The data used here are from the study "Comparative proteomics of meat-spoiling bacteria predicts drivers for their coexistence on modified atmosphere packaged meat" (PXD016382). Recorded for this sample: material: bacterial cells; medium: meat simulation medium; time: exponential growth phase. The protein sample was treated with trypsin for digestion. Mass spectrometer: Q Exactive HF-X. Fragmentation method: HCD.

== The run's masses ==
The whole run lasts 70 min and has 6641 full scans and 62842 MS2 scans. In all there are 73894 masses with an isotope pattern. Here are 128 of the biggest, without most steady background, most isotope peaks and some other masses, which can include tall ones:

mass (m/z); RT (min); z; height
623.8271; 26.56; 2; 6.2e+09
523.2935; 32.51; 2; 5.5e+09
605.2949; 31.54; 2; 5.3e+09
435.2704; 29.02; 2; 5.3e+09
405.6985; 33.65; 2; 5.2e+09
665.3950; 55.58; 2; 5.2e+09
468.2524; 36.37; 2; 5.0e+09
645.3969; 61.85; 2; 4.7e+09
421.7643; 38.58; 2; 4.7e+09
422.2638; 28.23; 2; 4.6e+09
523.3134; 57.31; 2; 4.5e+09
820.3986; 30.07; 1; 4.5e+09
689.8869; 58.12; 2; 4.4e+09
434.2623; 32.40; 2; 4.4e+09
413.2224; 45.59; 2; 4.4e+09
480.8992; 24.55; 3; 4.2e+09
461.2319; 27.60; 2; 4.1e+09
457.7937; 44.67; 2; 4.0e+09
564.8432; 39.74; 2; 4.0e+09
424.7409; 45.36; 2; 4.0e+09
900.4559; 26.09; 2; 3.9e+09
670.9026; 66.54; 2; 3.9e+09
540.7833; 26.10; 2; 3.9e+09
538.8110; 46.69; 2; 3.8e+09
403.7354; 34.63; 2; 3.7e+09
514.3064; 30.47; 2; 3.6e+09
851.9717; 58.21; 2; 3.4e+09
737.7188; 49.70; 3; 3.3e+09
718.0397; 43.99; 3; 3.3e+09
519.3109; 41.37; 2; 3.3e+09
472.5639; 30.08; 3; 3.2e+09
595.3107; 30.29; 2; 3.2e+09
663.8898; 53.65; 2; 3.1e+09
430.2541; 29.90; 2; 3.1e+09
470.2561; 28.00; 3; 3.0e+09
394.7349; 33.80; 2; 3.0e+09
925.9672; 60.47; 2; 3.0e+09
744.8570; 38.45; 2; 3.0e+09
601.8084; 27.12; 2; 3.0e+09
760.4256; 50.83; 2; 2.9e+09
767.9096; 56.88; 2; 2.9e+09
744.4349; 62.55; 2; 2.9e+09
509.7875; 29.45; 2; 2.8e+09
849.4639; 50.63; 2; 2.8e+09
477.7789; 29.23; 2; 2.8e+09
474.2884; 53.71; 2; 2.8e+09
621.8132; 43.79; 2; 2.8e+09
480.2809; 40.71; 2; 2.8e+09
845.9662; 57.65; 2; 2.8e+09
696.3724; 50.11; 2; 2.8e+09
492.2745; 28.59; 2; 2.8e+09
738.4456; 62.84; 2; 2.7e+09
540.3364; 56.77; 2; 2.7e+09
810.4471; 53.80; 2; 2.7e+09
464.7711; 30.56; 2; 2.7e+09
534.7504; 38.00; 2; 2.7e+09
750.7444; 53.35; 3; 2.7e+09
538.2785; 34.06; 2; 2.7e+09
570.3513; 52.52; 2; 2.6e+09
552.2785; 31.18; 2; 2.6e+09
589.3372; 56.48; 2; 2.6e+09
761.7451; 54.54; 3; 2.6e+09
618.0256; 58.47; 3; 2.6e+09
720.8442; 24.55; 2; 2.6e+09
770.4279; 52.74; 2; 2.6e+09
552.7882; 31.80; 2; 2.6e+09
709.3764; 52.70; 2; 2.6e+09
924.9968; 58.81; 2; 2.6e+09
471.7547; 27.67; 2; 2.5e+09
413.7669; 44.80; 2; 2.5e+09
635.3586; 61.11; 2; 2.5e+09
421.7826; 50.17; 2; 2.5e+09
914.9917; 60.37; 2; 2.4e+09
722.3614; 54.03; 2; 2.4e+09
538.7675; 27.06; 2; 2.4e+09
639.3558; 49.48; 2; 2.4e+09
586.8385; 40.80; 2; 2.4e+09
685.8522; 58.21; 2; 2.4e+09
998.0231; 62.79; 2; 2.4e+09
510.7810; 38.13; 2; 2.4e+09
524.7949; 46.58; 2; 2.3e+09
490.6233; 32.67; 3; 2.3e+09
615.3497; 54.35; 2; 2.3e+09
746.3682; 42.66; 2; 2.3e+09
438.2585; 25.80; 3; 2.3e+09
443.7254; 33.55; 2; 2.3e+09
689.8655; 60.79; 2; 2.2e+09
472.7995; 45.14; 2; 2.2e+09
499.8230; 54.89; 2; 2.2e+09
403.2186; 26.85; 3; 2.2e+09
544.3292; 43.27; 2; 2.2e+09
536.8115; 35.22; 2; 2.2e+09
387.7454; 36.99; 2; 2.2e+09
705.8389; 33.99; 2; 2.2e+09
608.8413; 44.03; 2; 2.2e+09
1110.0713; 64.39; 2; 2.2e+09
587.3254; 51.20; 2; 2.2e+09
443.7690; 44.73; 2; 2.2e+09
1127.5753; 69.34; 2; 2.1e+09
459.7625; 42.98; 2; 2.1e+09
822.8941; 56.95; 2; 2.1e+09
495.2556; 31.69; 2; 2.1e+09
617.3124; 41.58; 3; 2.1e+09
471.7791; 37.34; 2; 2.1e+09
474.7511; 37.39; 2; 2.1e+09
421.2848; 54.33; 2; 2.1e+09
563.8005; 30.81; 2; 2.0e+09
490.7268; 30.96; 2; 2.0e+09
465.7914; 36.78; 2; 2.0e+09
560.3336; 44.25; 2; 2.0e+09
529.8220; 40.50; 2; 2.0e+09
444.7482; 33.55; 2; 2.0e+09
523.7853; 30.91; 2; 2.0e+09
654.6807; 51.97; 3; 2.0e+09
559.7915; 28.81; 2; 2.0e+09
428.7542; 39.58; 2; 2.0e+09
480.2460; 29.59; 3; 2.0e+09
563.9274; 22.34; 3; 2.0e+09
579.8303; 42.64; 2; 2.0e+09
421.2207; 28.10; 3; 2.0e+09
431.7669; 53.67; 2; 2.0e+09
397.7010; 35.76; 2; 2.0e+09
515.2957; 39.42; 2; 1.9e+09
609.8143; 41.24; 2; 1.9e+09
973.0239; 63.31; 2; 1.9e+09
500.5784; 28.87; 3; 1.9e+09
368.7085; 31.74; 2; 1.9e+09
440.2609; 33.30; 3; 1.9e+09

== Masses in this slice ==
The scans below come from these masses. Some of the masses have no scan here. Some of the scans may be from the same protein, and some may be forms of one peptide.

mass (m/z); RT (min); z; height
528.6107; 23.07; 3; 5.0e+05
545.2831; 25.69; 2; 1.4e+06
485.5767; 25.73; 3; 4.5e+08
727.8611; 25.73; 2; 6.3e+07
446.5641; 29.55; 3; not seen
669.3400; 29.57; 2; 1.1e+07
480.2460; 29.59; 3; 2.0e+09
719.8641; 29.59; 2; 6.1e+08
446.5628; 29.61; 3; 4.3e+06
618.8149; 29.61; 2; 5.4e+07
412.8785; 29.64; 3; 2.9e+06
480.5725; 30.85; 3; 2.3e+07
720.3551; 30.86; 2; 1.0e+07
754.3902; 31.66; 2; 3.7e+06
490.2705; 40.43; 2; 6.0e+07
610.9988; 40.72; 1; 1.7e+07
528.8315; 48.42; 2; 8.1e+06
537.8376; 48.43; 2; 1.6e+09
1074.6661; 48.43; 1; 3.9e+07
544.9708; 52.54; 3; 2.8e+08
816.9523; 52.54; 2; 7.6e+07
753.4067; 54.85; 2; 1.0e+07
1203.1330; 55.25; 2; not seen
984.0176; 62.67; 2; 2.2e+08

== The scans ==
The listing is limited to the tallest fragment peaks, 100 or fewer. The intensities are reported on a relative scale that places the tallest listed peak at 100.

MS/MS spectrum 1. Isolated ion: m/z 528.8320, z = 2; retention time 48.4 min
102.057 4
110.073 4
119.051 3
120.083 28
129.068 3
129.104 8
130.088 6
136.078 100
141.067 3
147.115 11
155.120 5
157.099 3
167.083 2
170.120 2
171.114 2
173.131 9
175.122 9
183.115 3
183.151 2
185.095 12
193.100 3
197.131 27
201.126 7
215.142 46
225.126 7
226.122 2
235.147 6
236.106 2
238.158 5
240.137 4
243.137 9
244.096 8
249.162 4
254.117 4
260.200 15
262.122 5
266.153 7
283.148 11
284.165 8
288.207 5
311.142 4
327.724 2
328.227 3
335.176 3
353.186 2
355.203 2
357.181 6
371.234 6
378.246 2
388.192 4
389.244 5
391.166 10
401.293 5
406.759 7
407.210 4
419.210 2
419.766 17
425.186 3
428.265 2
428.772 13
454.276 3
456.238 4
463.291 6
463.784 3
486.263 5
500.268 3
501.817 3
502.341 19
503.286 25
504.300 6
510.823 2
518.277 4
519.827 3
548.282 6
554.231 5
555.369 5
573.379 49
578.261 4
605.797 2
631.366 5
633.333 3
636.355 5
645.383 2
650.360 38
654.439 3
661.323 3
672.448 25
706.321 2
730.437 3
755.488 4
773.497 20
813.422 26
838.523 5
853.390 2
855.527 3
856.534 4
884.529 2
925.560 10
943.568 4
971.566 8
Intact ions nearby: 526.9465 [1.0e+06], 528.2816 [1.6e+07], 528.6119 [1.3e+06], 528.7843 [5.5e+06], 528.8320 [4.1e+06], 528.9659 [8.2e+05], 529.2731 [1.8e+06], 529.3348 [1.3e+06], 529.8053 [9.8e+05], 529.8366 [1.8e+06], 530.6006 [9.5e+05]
Annotated peaks:
y1+: 175.122
y2+: 288.207
y3+: 401.293
y4+: 502.341
y5+: 573.379
y6+: 672.448
y7+: 773.497
y8+: 856.534
y8++: 428.772
y9+: 943.568
b2+: 201.126
b3+: 284.165
y5-H2O+: 555.369
y6-H2O+: 654.439
y6-H2O++: 327.724
y7-H2O+: 755.488
y7-H2O++: 378.246
y8-H2O+: 838.523
y8-H2O++: 419.766
y9-H2O+: 925.560
b2-H2O+: 183.115
b3-H2O+: 266.153
a2+: 173.131
precursor-H2O++: 519.827
int. TIL: 328.227
int. T(-h2o)TVA: 355.203
Best hit: LST(-h2o)TVATILR (confidence 90%)

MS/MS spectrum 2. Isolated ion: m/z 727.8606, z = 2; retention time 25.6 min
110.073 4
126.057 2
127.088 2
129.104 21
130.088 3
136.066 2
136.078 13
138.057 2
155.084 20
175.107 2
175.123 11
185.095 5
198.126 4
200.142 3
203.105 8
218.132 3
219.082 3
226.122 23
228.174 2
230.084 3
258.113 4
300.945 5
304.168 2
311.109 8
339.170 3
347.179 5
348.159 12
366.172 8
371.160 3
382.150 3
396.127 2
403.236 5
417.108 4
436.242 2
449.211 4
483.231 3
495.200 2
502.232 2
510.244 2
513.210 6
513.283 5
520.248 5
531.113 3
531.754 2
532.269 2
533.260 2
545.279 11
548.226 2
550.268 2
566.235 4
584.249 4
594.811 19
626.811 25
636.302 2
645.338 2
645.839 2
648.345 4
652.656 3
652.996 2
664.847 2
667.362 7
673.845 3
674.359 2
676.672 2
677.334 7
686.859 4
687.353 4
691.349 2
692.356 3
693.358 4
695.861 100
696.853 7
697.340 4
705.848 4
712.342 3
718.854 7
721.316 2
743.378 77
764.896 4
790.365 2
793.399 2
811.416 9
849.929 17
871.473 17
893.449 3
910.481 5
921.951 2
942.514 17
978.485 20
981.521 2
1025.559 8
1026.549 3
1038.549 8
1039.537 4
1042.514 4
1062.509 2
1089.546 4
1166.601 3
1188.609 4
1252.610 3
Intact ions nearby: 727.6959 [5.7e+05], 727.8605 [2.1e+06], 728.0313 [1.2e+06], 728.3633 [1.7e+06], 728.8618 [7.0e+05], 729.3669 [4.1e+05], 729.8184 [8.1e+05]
Annotated peaks:
y1+: 175.123
y2+: 304.168
y3+: 403.236
y6+: 743.378
y7+: 871.473
y7++: 436.242
y8+: 942.514
y9+: 1089.546
y9++: 545.279
y10+: 1252.610
y10++: 626.811
y11++: 677.334
b2+: 203.105
b3+: 366.172
b4+: 513.210
b5+: 584.249
b6+: 712.342
y9-CH4SO++: 513.283
y10-CH4SO+: 1188.609
y10-CH4SO++: 594.811
y11-CH4SO++: 645.338
b2-H2O+: 185.095
b3-H2O+: 348.159
b4-CH4SO+: 449.211
b4-H2O+: 495.200
b5-CH4SO+: 520.248
b5-H2O+: 566.235
b6-CH4SO+: 648.345
a2+: 175.107
precursor-CH4SO++: 695.861
precursor-H2O++: 718.854
int. M(ox)AK: 347.179
int. YM(ox)A: 382.150
int. YM(ox)AK: 510.244
immonium Y: 136.078
y11-CH4SO++ iso1: 645.839
Best hit: TTYM(ox)AKPNEVER (confidence 99%)

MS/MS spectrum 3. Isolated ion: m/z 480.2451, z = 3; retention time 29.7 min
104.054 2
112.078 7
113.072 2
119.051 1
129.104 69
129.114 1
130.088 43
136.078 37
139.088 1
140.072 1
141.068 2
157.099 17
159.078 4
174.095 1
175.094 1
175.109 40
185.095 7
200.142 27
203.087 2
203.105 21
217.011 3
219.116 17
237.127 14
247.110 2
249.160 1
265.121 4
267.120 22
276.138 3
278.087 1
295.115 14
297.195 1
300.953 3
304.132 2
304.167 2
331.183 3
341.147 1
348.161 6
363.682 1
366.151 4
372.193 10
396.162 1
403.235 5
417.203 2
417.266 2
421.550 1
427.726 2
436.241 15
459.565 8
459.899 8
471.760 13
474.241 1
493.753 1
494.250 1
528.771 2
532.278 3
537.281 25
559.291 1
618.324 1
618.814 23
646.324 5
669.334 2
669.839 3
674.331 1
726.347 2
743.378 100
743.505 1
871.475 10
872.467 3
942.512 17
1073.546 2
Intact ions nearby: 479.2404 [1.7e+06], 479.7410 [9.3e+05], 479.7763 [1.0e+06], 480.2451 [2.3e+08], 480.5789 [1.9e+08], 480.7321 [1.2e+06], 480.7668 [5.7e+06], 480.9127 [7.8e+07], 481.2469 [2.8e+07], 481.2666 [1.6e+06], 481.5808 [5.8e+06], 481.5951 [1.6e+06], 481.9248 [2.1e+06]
Compared with scan 2, this peptide measures about 15.99 Da lighter. Shared peaks include that scan's b2+, y2+, y3+, y6+, y7+, y7++ and y8+. Shifted by that mass, divided by the ion's charge: that scan's y9+ to 1073.546, y9++ to 537.281, y10++ to 618.814, y11++ to 669.334.
Annotated peaks:
y2+: 304.167
y3+: 403.235
y4+: 532.278
y5+: 646.324
y6+: 743.378
y6++: 372.193
y7+: 871.475
y7++: 436.241
y8+: 942.512
y8++: 471.760
y9+: 1073.546
y9++: 537.281
y10++: 618.814
y11++: 669.334
b2+: 203.105
y6-NH3+: 726.347
y6-NH3++: 363.682
y7-NH3++: 427.726
y9-NH3++: 528.771
b2-H2O+: 185.095
b3-H2O+: 348.161
a2+: 175.109
precursor-H2O+++: 474.241
int. MA-CO: 175.094
int. AK: 200.142
int. MA: 203.087
int. TY-CO: 237.127
int. TY-H2O: 247.110
int. TY: 265.121
int. YM-CO: 267.120
int. YM: 295.115
int. AKP: 297.195
int. MAK: 331.183
int. PNE: 341.147
int. YMA: 366.151
int. TYM: 396.162
int. YMAK: 494.250
immonium M: 104.054
immonium R: 129.114
immonium Y: 136.078
y11++ iso1: 669.839
Best hit: TTYMAKPNEVER (confidence 99%)

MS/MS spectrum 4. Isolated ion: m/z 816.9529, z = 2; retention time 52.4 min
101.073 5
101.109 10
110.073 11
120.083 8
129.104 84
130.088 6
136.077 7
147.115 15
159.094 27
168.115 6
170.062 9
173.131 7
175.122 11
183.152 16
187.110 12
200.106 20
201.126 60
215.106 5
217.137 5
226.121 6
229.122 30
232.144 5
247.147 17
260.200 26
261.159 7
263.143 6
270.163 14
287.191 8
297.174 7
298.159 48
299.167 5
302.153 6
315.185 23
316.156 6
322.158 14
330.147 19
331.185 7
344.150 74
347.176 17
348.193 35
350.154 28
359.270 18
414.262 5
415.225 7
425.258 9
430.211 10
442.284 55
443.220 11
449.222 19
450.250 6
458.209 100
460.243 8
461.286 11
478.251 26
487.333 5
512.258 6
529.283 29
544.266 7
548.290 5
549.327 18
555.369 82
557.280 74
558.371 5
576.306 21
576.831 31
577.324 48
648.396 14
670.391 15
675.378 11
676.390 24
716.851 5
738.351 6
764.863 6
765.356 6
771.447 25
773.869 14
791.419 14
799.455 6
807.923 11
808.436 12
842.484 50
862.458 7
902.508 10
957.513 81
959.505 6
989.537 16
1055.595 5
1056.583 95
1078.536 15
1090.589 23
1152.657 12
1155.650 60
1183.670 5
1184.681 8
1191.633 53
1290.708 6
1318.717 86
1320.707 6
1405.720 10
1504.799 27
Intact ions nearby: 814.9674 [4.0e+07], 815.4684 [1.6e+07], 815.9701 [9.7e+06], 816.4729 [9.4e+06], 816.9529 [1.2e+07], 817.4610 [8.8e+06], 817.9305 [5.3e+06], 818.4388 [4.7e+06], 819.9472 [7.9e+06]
Annotated peaks:
y1+: 175.122
y2+: 232.144
y4+: 442.284
y5+: 555.369
y6+: 670.391
y7+: 771.447
y8+: 842.484
y9+: 957.513
y10+: 1056.583
y11+: 1155.650
y12+: 1318.717
y13+: 1504.799
b2+: 315.185
b3+: 478.251
b4+: 577.324
b5+: 676.390
b6+: 791.419
b7+: 862.458
b9+: 1078.536
y4-NH3+: 425.258
b2-H2O+: 297.174
b2-NH3+: 298.159
b3-H2O+: 460.243
a1+: 101.109
a2+: 287.191
a4+: 549.327
a5+: 648.396
precursor-NH3++: 808.436
int. VD-CO: 187.110
int. VD: 215.106
int. YV: 263.143
int. WY-CO: 322.158
int. WY: 350.154
int. WYV: 449.222
immonium Y: 136.077
immonium W: 159.094
Best hit: KWYVVDATDIPLGR (confidence 99%)
Likely co-fragmented peptide: DIDVTTSNLVDISNK (2+, m/z 817.42): y1+ 147.115, b2+ 229.122, y2+ 261.159, b3+ 344.150, y3+ 348.193, b4+ 443.220, b5+ 544.266, y5+ 576.306, y6+ 675.378, y8+ 902.508, y9+ 989.537, y10+ 1090.589, y11+ 1191.633, y12+ 1290.708

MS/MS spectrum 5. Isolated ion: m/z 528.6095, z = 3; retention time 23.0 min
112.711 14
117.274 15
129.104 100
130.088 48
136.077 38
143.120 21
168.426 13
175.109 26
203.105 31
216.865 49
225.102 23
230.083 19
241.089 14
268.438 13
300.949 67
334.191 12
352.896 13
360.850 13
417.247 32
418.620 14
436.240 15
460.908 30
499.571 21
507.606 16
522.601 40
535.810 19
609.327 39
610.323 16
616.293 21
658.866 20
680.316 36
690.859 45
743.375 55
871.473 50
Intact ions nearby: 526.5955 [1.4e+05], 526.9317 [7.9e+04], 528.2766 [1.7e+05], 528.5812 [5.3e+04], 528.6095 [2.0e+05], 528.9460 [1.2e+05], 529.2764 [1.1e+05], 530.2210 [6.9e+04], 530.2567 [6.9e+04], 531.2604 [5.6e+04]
Annotated peaks:
y7+: 871.473
y7++: 436.240
y9++: 535.810
y10++: 609.327
y11++: 690.859
y11+++: 460.908
b2+: 203.105
y1-H2O+: 129.104
y1-NH3+: 130.088
a2+: 175.109
precursor-NH3+++: 522.601
immonium Y: 136.077
Best hit: TTYM(ox)AKPNEVERK via the M+1 peak (confidence 90%)

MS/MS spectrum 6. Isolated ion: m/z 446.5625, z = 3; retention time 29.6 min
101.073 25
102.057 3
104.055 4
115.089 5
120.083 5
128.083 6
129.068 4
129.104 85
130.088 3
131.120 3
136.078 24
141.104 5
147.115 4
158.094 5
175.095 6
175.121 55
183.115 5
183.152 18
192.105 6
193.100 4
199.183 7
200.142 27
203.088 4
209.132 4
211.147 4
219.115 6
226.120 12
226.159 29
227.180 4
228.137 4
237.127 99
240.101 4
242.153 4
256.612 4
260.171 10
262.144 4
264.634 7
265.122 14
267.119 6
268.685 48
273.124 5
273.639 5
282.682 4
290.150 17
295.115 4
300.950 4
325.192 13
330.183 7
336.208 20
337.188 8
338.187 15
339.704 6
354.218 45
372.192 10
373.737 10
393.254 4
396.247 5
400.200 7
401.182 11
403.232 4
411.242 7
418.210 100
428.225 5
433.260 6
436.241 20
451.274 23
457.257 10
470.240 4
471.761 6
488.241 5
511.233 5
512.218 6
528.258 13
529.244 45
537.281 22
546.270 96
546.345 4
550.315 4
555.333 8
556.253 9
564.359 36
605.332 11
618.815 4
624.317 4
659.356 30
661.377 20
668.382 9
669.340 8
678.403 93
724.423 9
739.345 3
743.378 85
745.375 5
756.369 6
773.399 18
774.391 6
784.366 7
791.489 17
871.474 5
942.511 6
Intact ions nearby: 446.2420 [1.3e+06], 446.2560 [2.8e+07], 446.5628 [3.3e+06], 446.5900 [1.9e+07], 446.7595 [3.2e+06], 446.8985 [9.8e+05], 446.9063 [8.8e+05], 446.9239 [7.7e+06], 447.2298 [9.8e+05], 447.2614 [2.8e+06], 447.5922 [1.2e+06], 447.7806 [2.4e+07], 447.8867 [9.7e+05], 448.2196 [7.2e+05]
Relative to scan 3, the neutral mass is about 101.05 Da lighter. The two peak together, so the shorter may have broken off the longer in the ion source. Recurring here: that scan's y6+, y6++, y7+, y7++, y8+, y8++, y9++ and y10++.
Annotated peaks:
y1+: 175.121
y3+: 403.232
y6+: 743.378
y6++: 372.192
y7+: 871.474
y7++: 436.241
y8+: 942.511
y8++: 471.761
y9++: 537.281
y10++: 618.815
b2+: 265.122
y1-NH3+: 158.094
a2+: 237.127
precursor++: 669.340
int. AKPN: 411.242
immonium E: 102.057
immonium M: 104.055
immonium Y: 136.078
Best hit: TYMAKPNEVER (confidence 99%)

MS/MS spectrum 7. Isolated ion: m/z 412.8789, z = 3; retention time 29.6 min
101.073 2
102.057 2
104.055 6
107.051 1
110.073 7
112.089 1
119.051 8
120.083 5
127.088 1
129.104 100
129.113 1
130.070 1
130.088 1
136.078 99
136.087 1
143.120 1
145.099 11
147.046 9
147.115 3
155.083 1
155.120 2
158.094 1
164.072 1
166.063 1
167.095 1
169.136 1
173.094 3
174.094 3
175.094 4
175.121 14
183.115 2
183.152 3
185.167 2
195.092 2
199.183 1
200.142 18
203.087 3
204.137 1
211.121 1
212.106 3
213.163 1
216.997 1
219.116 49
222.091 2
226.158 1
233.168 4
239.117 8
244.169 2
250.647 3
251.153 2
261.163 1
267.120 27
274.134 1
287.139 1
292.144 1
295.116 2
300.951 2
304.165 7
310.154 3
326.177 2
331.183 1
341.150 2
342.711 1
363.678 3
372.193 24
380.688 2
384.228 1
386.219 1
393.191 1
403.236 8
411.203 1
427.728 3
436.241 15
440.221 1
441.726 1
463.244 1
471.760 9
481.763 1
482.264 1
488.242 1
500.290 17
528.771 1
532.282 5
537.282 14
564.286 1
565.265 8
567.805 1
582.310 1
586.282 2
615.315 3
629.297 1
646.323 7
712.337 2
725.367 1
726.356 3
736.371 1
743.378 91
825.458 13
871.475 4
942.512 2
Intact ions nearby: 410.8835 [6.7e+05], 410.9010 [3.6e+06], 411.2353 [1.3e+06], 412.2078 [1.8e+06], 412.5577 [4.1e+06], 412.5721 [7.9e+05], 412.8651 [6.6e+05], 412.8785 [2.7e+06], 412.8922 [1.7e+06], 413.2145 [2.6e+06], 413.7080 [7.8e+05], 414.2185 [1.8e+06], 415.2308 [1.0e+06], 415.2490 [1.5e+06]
Compared with scan 6, the neutral mass is about 101.05 Da lighter. The two peak together, so the shorter may have broken off the longer in the ion source. Recurring here: scan 6's y3+, y6+, y6++, y7+, y7++, y8+, y8++ and y9++.
Annotated peaks:
y1+: 175.121
y2+: 304.165
y3+: 403.236
y4+: 532.282
y5+: 646.323
y6+: 743.378
y6++: 372.193
y7+: 871.475
y7++: 436.241
y8+: 942.512
y8++: 471.760
y9++: 537.282
b2+: 295.116
y1-NH3+: 158.094
y2-NH3+: 287.139
y5-NH3+: 629.297
y6-H2O+: 725.367
y6-NH3+: 726.356
y6-NH3++: 363.678
y7-NH3++: 427.728
y8-NH3++: 463.244
y9-NH3++: 528.771
b4-NH3++: 239.117
a2+: 267.120
int. MA-CO: 175.094
int. AK: 200.142
int. MA: 203.087
int. PN: 212.106
int. KP: 226.158
int. MAK: 331.183
int. PNE: 341.150
int. PNEV: 440.221
immonium E: 102.057
immonium M: 104.055
immonium R-NH3: 112.089
immonium Y: 136.078
Best hit: YMAKPNEVER (confidence 99%)

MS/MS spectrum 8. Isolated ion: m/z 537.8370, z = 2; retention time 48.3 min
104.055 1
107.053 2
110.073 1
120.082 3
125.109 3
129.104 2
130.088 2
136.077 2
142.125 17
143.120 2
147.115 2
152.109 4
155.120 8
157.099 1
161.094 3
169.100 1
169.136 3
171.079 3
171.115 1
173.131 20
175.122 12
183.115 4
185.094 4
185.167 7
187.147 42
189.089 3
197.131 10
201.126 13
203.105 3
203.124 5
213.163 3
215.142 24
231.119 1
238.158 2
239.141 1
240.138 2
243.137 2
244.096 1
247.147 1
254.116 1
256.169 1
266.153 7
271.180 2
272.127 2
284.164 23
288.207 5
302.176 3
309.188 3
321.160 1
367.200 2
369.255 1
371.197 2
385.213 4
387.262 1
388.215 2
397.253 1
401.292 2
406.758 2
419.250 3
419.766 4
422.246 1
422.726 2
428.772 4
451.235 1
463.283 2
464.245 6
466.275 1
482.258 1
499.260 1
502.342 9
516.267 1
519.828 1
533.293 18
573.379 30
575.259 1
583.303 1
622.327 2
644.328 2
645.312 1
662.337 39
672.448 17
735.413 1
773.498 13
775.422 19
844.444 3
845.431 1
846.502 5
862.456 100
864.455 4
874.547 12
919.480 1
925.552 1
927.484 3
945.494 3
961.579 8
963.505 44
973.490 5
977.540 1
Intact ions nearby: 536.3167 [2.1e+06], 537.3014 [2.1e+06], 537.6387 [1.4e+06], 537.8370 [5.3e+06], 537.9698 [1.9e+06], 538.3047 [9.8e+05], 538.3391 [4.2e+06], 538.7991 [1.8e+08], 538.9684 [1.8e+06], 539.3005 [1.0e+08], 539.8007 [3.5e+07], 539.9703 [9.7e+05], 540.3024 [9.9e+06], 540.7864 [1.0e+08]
Relative to scan 1, the neutral mass is about 18.01 Da heavier. The peaks in common include scan 1's b2+, y1+, y2+, y3+, y4+, y5+, y6+ and y7+. Moved by the same mass: that scan's b3+ to 302.176, y8+ to 874.547, y9+ to 961.579.
Annotated peaks:
y1+: 175.122
y2+: 288.207
y3+: 401.292
y4+: 502.342
y5+: 573.379
y6+: 672.448
y7+: 773.498
y8+: 874.547
y9+: 961.579
b2+: 201.126
b3+: 302.176
y2-NH3+: 271.180
y8-H2O++: 428.772
b2-H2O+: 183.115
b3-H2O+: 284.164
b4-H2O+: 385.213
a2+: 173.131
Best hit: LSTTVATILR (confidence 99%)
Likely co-fragmented peptide: ITSIENMIR (2+, m/z 538.80): b2+ 215.142, y3+ 419.250, y4+ 533.293, y5+ 662.337, y6+ 775.422, y7+ 862.456, y8+ 963.505

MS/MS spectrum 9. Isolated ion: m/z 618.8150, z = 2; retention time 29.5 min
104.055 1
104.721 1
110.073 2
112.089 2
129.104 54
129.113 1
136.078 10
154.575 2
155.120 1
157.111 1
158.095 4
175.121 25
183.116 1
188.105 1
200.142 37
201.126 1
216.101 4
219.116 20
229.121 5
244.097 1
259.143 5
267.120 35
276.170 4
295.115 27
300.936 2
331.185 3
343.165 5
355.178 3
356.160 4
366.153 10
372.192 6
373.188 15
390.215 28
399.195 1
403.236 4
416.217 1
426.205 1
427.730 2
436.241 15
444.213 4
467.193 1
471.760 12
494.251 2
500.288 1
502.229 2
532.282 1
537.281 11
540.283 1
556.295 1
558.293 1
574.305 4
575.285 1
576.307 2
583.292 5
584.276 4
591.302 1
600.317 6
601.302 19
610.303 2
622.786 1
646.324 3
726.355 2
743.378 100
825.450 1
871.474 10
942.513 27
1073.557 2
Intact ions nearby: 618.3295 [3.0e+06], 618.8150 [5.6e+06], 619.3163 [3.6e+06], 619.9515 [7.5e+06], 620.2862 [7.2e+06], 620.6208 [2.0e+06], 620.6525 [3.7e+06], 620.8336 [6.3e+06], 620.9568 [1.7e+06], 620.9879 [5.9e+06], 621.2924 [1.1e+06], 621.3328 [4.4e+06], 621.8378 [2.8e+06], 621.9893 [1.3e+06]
The same neutral mass as scan 7, in a different charge state and at about the same time. Shared peaks include scan 7's y5+, y6+, y6++, y7+, y7++, y8+, y8++ and y9++.
Annotated peaks:
y1+: 175.121
y3+: 403.236
y4+: 532.282
y5+: 646.324
y6+: 743.378
y6++: 372.192
y7+: 871.474
y7++: 436.241
y8+: 942.513
y8++: 471.760
y9+: 1073.557
y9++: 537.281
b2+: 295.115
b3+: 366.153
b4+: 494.251
b5+: 591.302
y1-H2O+: 157.111
y1-NH3+: 158.095
y6-NH3+: 726.355
y7-NH3++: 427.730
a2+: 267.120
precursor-NH3++: 610.303
int. AK: 200.142
int. EV-CO: 201.126
int. NE-CO: 216.101
int. EV: 229.121
int. NE: 244.097
int. MAK: 331.185
int. NEV: 343.165
immonium M: 104.055
immonium R-NH3: 112.089
immonium Y: 136.078
Best hit: YMAKPNEVER (confidence 99%)

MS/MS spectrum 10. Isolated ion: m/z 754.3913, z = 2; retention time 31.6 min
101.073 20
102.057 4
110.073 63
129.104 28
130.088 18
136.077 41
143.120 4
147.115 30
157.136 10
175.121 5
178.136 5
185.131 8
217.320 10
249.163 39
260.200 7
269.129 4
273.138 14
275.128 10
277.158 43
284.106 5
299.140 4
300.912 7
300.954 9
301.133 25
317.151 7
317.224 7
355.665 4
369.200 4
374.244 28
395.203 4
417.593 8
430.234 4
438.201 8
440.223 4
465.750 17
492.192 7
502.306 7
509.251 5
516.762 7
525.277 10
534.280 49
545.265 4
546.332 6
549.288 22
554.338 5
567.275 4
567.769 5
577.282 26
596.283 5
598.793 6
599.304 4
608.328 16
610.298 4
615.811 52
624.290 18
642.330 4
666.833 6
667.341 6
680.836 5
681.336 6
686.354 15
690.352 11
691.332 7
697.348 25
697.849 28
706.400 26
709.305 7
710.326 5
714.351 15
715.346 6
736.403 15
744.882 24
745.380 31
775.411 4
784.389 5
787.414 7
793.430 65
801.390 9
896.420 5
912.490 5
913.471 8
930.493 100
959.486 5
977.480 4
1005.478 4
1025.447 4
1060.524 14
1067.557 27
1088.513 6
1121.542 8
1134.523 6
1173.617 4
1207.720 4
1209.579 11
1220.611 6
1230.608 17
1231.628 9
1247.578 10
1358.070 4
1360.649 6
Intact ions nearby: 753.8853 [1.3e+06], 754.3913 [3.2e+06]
Annotated peaks:
y1+: 147.115
y2+: 260.200
y3+: 317.224
y4+: 374.244
y5+: 502.306
y7+: 706.400
y8+: 793.430
y9+: 930.493
y9++: 465.750
y10+: 1067.557
y10++: 534.280
y11+: 1230.608
y11++: 615.811
y12++: 697.348
b2+: 277.158
b3+: 440.223
b4+: 577.282
b5+: 714.351
b6+: 801.390
b8+: 1005.478
b9++: 567.275
b11+: 1247.578
b11++: 624.290
b12+: 1360.649
b12++: 680.836
y1-H2O+: 129.104
y1-NH3+: 130.088
y8-H2O+: 775.411
y9-H2O+: 912.490
y9-NH3+: 913.471
y10-H2O++: 525.277
a2+: 249.163
a4+: 549.288
a5+: 686.354
a8+: 977.480
precursor-H2O++: 744.882
precursor-NH3++: 745.380
int. YH-CO: 273.138
int. HH: 275.128
int. YH: 301.133
immonium Q: 101.073
immonium H: 110.073
immonium Y: 136.077
b12++ iso1: 681.336
y12++ iso1: 697.849
Best hit: IYYHHSGFQGGLK via the M+1 peak (confidence 99%)

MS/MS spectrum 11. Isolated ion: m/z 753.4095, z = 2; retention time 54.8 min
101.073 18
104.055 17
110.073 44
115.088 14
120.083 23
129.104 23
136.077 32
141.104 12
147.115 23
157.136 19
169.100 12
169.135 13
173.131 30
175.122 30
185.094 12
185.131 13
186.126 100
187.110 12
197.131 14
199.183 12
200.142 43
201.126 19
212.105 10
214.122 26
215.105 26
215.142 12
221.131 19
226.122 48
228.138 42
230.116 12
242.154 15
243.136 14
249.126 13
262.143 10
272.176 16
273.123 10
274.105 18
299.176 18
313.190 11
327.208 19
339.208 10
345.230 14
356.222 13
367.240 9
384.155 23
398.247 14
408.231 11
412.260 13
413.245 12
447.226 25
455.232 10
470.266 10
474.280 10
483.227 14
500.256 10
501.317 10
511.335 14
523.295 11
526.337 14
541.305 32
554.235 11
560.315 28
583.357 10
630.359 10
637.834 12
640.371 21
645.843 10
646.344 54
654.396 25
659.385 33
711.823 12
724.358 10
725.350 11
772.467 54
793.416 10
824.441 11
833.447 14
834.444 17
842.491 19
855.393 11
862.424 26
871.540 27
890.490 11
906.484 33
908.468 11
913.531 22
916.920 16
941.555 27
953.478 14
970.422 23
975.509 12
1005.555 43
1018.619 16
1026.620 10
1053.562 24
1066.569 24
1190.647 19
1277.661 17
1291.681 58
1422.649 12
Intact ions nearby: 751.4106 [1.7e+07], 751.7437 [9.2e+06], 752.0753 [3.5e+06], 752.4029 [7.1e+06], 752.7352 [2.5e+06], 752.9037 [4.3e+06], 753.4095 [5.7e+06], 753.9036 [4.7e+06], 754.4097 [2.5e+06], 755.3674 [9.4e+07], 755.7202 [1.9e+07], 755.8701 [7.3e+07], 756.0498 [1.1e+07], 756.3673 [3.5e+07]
Annotated peaks:
y1+: 147.115
y2+: 262.143
y4+: 447.226
y5+: 560.315
y6+: 659.385
y7+: 772.467
y8+: 871.540
y9+: 1018.619
y11+: 1190.647
y12+: 1291.681
y12++: 646.344
b2+: 215.105
y1-H2O+: 129.104
y12-NH3++: 637.834
a2+: 187.110
int. DTG: 274.105
int. INA: 299.176
int. VIN: 327.208
int. VINA: 398.247
immonium F: 120.083
Best hit: VDTGDFVIVINADK (confidence 99%)

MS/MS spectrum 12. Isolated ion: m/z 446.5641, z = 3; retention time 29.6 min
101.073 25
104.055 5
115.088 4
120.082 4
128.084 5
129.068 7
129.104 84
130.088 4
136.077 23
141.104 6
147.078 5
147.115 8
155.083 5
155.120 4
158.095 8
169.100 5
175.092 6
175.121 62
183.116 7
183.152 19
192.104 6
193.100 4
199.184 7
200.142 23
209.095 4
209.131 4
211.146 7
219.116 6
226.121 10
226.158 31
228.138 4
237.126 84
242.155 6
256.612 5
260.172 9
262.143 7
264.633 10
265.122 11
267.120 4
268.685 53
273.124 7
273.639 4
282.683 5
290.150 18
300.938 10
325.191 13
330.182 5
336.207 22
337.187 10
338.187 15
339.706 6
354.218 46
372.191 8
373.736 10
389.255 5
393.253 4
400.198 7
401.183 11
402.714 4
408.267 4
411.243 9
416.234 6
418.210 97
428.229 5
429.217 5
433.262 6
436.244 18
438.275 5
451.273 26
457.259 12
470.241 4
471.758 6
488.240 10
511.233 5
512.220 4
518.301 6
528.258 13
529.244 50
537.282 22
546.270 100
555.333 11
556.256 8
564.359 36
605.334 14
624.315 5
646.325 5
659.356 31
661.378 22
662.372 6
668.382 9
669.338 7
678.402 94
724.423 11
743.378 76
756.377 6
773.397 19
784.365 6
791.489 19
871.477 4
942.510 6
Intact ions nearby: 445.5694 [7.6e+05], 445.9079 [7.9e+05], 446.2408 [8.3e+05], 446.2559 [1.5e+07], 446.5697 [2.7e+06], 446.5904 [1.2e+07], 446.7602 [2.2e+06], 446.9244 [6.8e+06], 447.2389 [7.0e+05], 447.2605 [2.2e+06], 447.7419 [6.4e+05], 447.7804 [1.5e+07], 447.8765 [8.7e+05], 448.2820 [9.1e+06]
Same precursor as scan 6 and at about the same time. Recurring here: that scan's y1+, y6+, y6++, y7+, y7++, y8+, y8++ and y9++.
Annotated peaks:
y1+: 175.121
y5+: 646.325
y6+: 743.378
y6++: 372.191
y7+: 871.477
y7++: 436.244
y8+: 942.510
y8++: 471.758
y9++: 537.282
b2+: 265.122
y1-NH3+: 158.095
a2+: 237.126
precursor++: 669.338
int. AKPN: 411.243
immonium M: 104.055
immonium Y: 136.077
Best hit: TYMAKPNEVER (confidence 99%)

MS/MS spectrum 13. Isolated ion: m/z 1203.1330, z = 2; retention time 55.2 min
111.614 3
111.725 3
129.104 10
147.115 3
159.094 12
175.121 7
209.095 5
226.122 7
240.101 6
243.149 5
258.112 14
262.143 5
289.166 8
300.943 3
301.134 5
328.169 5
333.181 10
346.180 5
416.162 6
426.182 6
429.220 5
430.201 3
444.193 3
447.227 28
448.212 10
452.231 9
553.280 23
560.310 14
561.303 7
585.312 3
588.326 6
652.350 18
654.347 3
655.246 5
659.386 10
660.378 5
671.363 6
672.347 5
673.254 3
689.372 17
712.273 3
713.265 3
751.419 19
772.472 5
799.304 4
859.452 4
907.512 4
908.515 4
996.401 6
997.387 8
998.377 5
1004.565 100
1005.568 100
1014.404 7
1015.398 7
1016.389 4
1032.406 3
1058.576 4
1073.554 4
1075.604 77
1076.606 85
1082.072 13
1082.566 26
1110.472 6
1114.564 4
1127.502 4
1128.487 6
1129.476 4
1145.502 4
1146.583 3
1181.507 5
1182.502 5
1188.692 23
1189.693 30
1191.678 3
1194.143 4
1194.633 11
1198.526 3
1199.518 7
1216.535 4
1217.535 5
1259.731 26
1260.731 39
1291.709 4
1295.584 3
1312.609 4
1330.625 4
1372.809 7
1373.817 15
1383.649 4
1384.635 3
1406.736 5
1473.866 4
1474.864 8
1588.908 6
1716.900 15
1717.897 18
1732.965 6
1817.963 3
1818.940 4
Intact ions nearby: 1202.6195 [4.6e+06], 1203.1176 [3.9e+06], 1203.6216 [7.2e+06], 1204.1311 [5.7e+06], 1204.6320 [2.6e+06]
Compared with scan 11, the neutral mass is about 899.45 Da heavier. The peaks in common include scan 11's y1+, y2+, y4+, y5+, y6+, y7+ and y12+. Moved by the same mass: that scan's b2+ to 1114.564 (b10+ here).
Annotated peaks:
y1+: 147.115
y2+: 262.143
y3+: 333.181
y4+: 447.227
y5+: 560.310
y6+: 659.386
y7+: 772.472
y12+: 1291.709
y13+: 1406.736
y16+: 1716.900
y17+: 1817.963
y20++: 1082.072
b2+: 243.149
b5+: 588.326
b6+: 689.372
b10+: 1114.564
y1-H2O+: 129.104
y4-H2O+: 429.220
y4-NH3+: 430.201
y20-NH3++: 1073.554
b2-NH3+: 226.122
b6-H2O+: 671.363
b6-NH3+: 672.347
precursor-H2O++: 1194.143
precursor-NH3++: 1194.633
y20++ iso1: 1082.566
y16+ iso1: 1717.897
Best hit: NKPTFTPNVDTGDFVIVINADK (confidence 90%)
Likely co-fragmented peptide: EQWNDGSNTLAIAPGVVVTYNR (2+, m/z 1202.62): y1+ 175.121, b2+ 258.112, y2+ 289.166, b3+ 444.193, y3+ 452.231, y4+ 553.280, y5+ 652.350, y6+ 751.419, y8+ 907.512, y9+ 1004.565, y10+ 1075.604, b10+ 1145.502, y11+ 1188.692, b11+ 1216.535, y12+ 1259.731, y13+ 1372.809, y14+ 1473.866

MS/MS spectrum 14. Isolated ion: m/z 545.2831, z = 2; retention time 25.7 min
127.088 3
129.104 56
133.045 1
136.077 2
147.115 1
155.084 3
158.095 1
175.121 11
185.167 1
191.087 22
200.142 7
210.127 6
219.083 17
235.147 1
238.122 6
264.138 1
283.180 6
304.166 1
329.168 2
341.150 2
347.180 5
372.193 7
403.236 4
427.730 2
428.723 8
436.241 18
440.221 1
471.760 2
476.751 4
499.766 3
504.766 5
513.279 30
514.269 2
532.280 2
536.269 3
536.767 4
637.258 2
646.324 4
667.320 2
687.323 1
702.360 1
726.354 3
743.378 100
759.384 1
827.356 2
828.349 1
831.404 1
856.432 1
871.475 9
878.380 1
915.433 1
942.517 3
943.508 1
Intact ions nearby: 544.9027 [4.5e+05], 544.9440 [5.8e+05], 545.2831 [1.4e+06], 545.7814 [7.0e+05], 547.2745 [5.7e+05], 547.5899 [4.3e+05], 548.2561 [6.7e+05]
Against scan 2, the neutral mass is about 365.15 Da lighter. The peaks in common include that scan's y1+, y2+, y3+, y6+, y7+, y7++ and y8+. Shifted by that mass: that scan's b6+ to 347.180 (b3+ here).
Annotated peaks:
y1+: 175.121
y2+: 304.166
y3+: 403.236
y4+: 532.280
y5+: 646.324
y6+: 743.378
y6++: 372.193
y7+: 871.475
y7++: 436.241
y8+: 942.517
y8++: 471.760
b2+: 219.083
b3+: 347.180
b6+: 687.323
b8+: 915.433
y1-NH3+: 158.095
y4-H2O+: 514.269
y6-NH3+: 726.354
y7-NH3++: 427.730
b2-CH4SO+: 155.084
b3-CH4SO+: 283.180
b3-H2O+: 329.168
a2+: 191.087
precursor-CH4SO++: 513.279
precursor-H2O++: 536.269
precursor-NH3++: 536.767
int. AK: 200.142
int. PNE: 341.150
int. PNEV: 440.221
Best hit: M(ox)AKPNEVER (confidence 90%)

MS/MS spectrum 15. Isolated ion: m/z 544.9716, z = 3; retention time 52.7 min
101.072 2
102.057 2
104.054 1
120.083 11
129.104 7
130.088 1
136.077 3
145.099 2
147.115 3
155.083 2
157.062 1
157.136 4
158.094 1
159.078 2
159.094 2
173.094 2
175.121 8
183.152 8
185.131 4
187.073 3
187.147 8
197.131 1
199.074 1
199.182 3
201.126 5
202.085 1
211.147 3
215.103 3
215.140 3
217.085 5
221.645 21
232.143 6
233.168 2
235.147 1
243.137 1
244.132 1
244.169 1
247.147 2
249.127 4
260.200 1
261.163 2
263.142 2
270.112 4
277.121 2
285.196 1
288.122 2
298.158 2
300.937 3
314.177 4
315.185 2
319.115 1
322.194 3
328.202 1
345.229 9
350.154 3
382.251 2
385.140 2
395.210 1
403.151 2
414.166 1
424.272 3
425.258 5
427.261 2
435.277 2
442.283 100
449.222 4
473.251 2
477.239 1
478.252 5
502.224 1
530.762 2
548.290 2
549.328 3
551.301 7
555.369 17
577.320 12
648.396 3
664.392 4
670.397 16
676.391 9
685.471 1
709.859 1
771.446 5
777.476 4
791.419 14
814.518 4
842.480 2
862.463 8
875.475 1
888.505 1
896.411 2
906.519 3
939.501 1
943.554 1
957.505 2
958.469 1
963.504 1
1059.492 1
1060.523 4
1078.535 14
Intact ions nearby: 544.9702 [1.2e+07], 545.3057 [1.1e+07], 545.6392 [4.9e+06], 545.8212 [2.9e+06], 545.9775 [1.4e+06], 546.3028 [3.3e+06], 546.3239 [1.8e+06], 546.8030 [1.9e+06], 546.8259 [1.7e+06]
The same neutral mass as scan 4, at another charge and at about the same time. Shared peaks include that scan's y1+, y2+, y4+, y5+, y6+, y7+, y8+ and y9+.
Annotated peaks:
y1+: 175.121
y2+: 232.143
y3+: 345.229
y4+: 442.283
y4++: 221.645
y5+: 555.369
y6+: 670.397
y7+: 771.446
y8+: 842.480
y9+: 957.505
b2+: 315.185
b2++: 158.094
b3+: 478.252
b4+: 577.320
b5+: 676.391
b6+: 791.419
b7+: 862.463
b8+: 963.504
b9+: 1078.535
y3-NH3+: 328.202
y4-H2O+: 424.272
y4-NH3+: 425.258
y9-H2O+: 939.501
b2-NH3+: 298.158
b8-H2O++: 473.251
b9-H2O+: 1060.523
b9-H2O++: 530.762
a4+: 549.328
a5+: 648.396
int. AT-CO: 145.099
int. AT-H2O: 155.083
int. DA-CO: 159.078
int. AT: 173.094
int. IP-CO: 183.152
int. DA: 187.073
int. TD-H2O: 199.074
int. IP: 211.147
int. TD: 217.085
int. YV-CO: 235.147
int. YV: 263.142
int. DAT-H2O: 270.112
int. DAT: 288.122
int. WY: 350.154
int. DATD: 403.151
int. WYV: 449.222
int. YVVD: 477.239
int. WYVV: 548.290
immonium Y: 136.077
immonium W: 159.094
Best hit: KWYVVDATDIPLGR (confidence 99%)
Likely co-fragmented peptide: ALELIGVGYR (2+, m/z 545.82): b2+ 185.131, b3+ 314.177, y3+ 395.210, b4+ 427.261, y5+ 551.301, y7+ 777.476, y8+ 906.519

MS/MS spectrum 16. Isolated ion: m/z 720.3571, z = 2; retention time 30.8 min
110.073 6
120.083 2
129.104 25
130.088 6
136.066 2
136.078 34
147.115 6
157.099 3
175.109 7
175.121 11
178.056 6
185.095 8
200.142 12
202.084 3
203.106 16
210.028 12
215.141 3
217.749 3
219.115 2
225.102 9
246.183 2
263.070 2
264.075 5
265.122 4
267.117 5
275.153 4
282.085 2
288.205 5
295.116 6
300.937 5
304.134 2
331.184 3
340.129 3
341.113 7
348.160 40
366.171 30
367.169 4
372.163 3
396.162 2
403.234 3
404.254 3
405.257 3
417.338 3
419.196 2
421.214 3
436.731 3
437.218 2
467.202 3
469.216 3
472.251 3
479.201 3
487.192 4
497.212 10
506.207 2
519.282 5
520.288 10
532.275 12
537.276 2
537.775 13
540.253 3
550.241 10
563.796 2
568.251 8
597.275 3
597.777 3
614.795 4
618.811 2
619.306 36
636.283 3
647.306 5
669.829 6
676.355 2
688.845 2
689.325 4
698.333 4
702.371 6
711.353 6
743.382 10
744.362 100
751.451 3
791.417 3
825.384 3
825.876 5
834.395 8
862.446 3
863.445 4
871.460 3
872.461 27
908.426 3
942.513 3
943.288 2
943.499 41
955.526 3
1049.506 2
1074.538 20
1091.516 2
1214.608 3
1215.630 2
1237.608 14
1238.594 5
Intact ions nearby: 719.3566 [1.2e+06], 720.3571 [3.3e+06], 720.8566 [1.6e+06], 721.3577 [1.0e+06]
Compared with scan 3, this peptide measures about 0.99 Da heavier. The peaks in common include scan 3's b2+, y3+ and y4+. Moved by the same mass, divided by the ion's charge: that scan's y5+ to 647.306, y6+ to 744.362, y7+ to 872.461, y7++ to 436.731, y8+ to 943.499.
Annotated peaks:
y1+: 175.121
y3+: 403.234
y4+: 532.275
y5+: 647.306
y6+: 744.362
y7+: 872.461
y7++: 436.731
y8+: 943.499
y8++: 472.251
y9+: 1074.538
y9++: 537.775
y10+: 1237.608
y10++: 619.306
y11++: 669.829
b2+: 203.106
b3+: 366.171
b4+: 497.212
b5+: 568.251
b8+: 908.426
b2-H2O+: 185.095
b3-H2O+: 348.160
b4-H2O+: 479.201
b5-H2O+: 550.241
a2+: 175.109
a4+: 469.216
a5+: 540.253
precursor-H2O++: 711.353
int. AK: 200.142
int. TY: 265.122
int. YM-CO: 267.117
int. YM: 295.116
int. MAK: 331.184
int. TYM: 396.162
int. TYMA: 467.202
immonium Y: 136.078
Best hit: TTYMAKPN(deam)EVER (confidence 99%)

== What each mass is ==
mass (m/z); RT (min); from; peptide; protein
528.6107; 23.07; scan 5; TTYM(ox)AKPNEVERK via the M+1 peak; rplM
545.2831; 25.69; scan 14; M(ox)AKPNEVER; rplM
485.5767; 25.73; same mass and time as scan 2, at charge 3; TTYM(ox)AKPNEVER; rplM
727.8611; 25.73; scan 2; TTYM(ox)AKPNEVER; rplM
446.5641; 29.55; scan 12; TYMAKPNEVER; rplM
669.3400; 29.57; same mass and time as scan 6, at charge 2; TYMAKPNEVER; rplM
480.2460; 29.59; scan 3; TTYMAKPNEVER; rplM
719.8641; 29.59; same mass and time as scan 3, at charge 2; TTYMAKPNEVER; rplM
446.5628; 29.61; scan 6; TYMAKPNEVER; rplM
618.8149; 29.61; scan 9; YMAKPNEVER; rplM
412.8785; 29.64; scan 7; YMAKPNEVER; rplM
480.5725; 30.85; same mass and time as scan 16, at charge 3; TTYMAKPN(deam)EVER; rplM
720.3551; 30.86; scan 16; TTYMAKPN(deam)EVER; rplM
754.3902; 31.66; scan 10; IYYHHSGFQGGLK via the M+1 peak; rplM
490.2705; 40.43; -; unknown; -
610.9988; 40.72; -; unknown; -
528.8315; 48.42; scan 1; LST(-h2o)TVATILR; rplM
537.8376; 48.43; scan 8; LSTTVATILR; rplM
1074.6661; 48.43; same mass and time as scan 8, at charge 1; LSTTVATILR; rplM
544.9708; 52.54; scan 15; KWYVVDATDIPLGR; rplM
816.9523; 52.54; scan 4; KWYVVDATDIPLGR; rplM
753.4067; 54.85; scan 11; VDTGDFVIVINADK; rplM
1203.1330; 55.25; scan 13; NKPTFTPNVDTGDFVIVINADK; rplM
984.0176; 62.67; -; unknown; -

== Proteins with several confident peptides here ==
- Scans 1, 2, 3, 4, 5, 6, 7, 8, 9, 10, 11, 12, 13, 14, 15 and 16: 10 peptides of Large ribosomal subunit protein uL13 (rplM, A0AAW9JRP5). These scans cover residues 3-38, 41-62 and 74-86 of its 147 residues.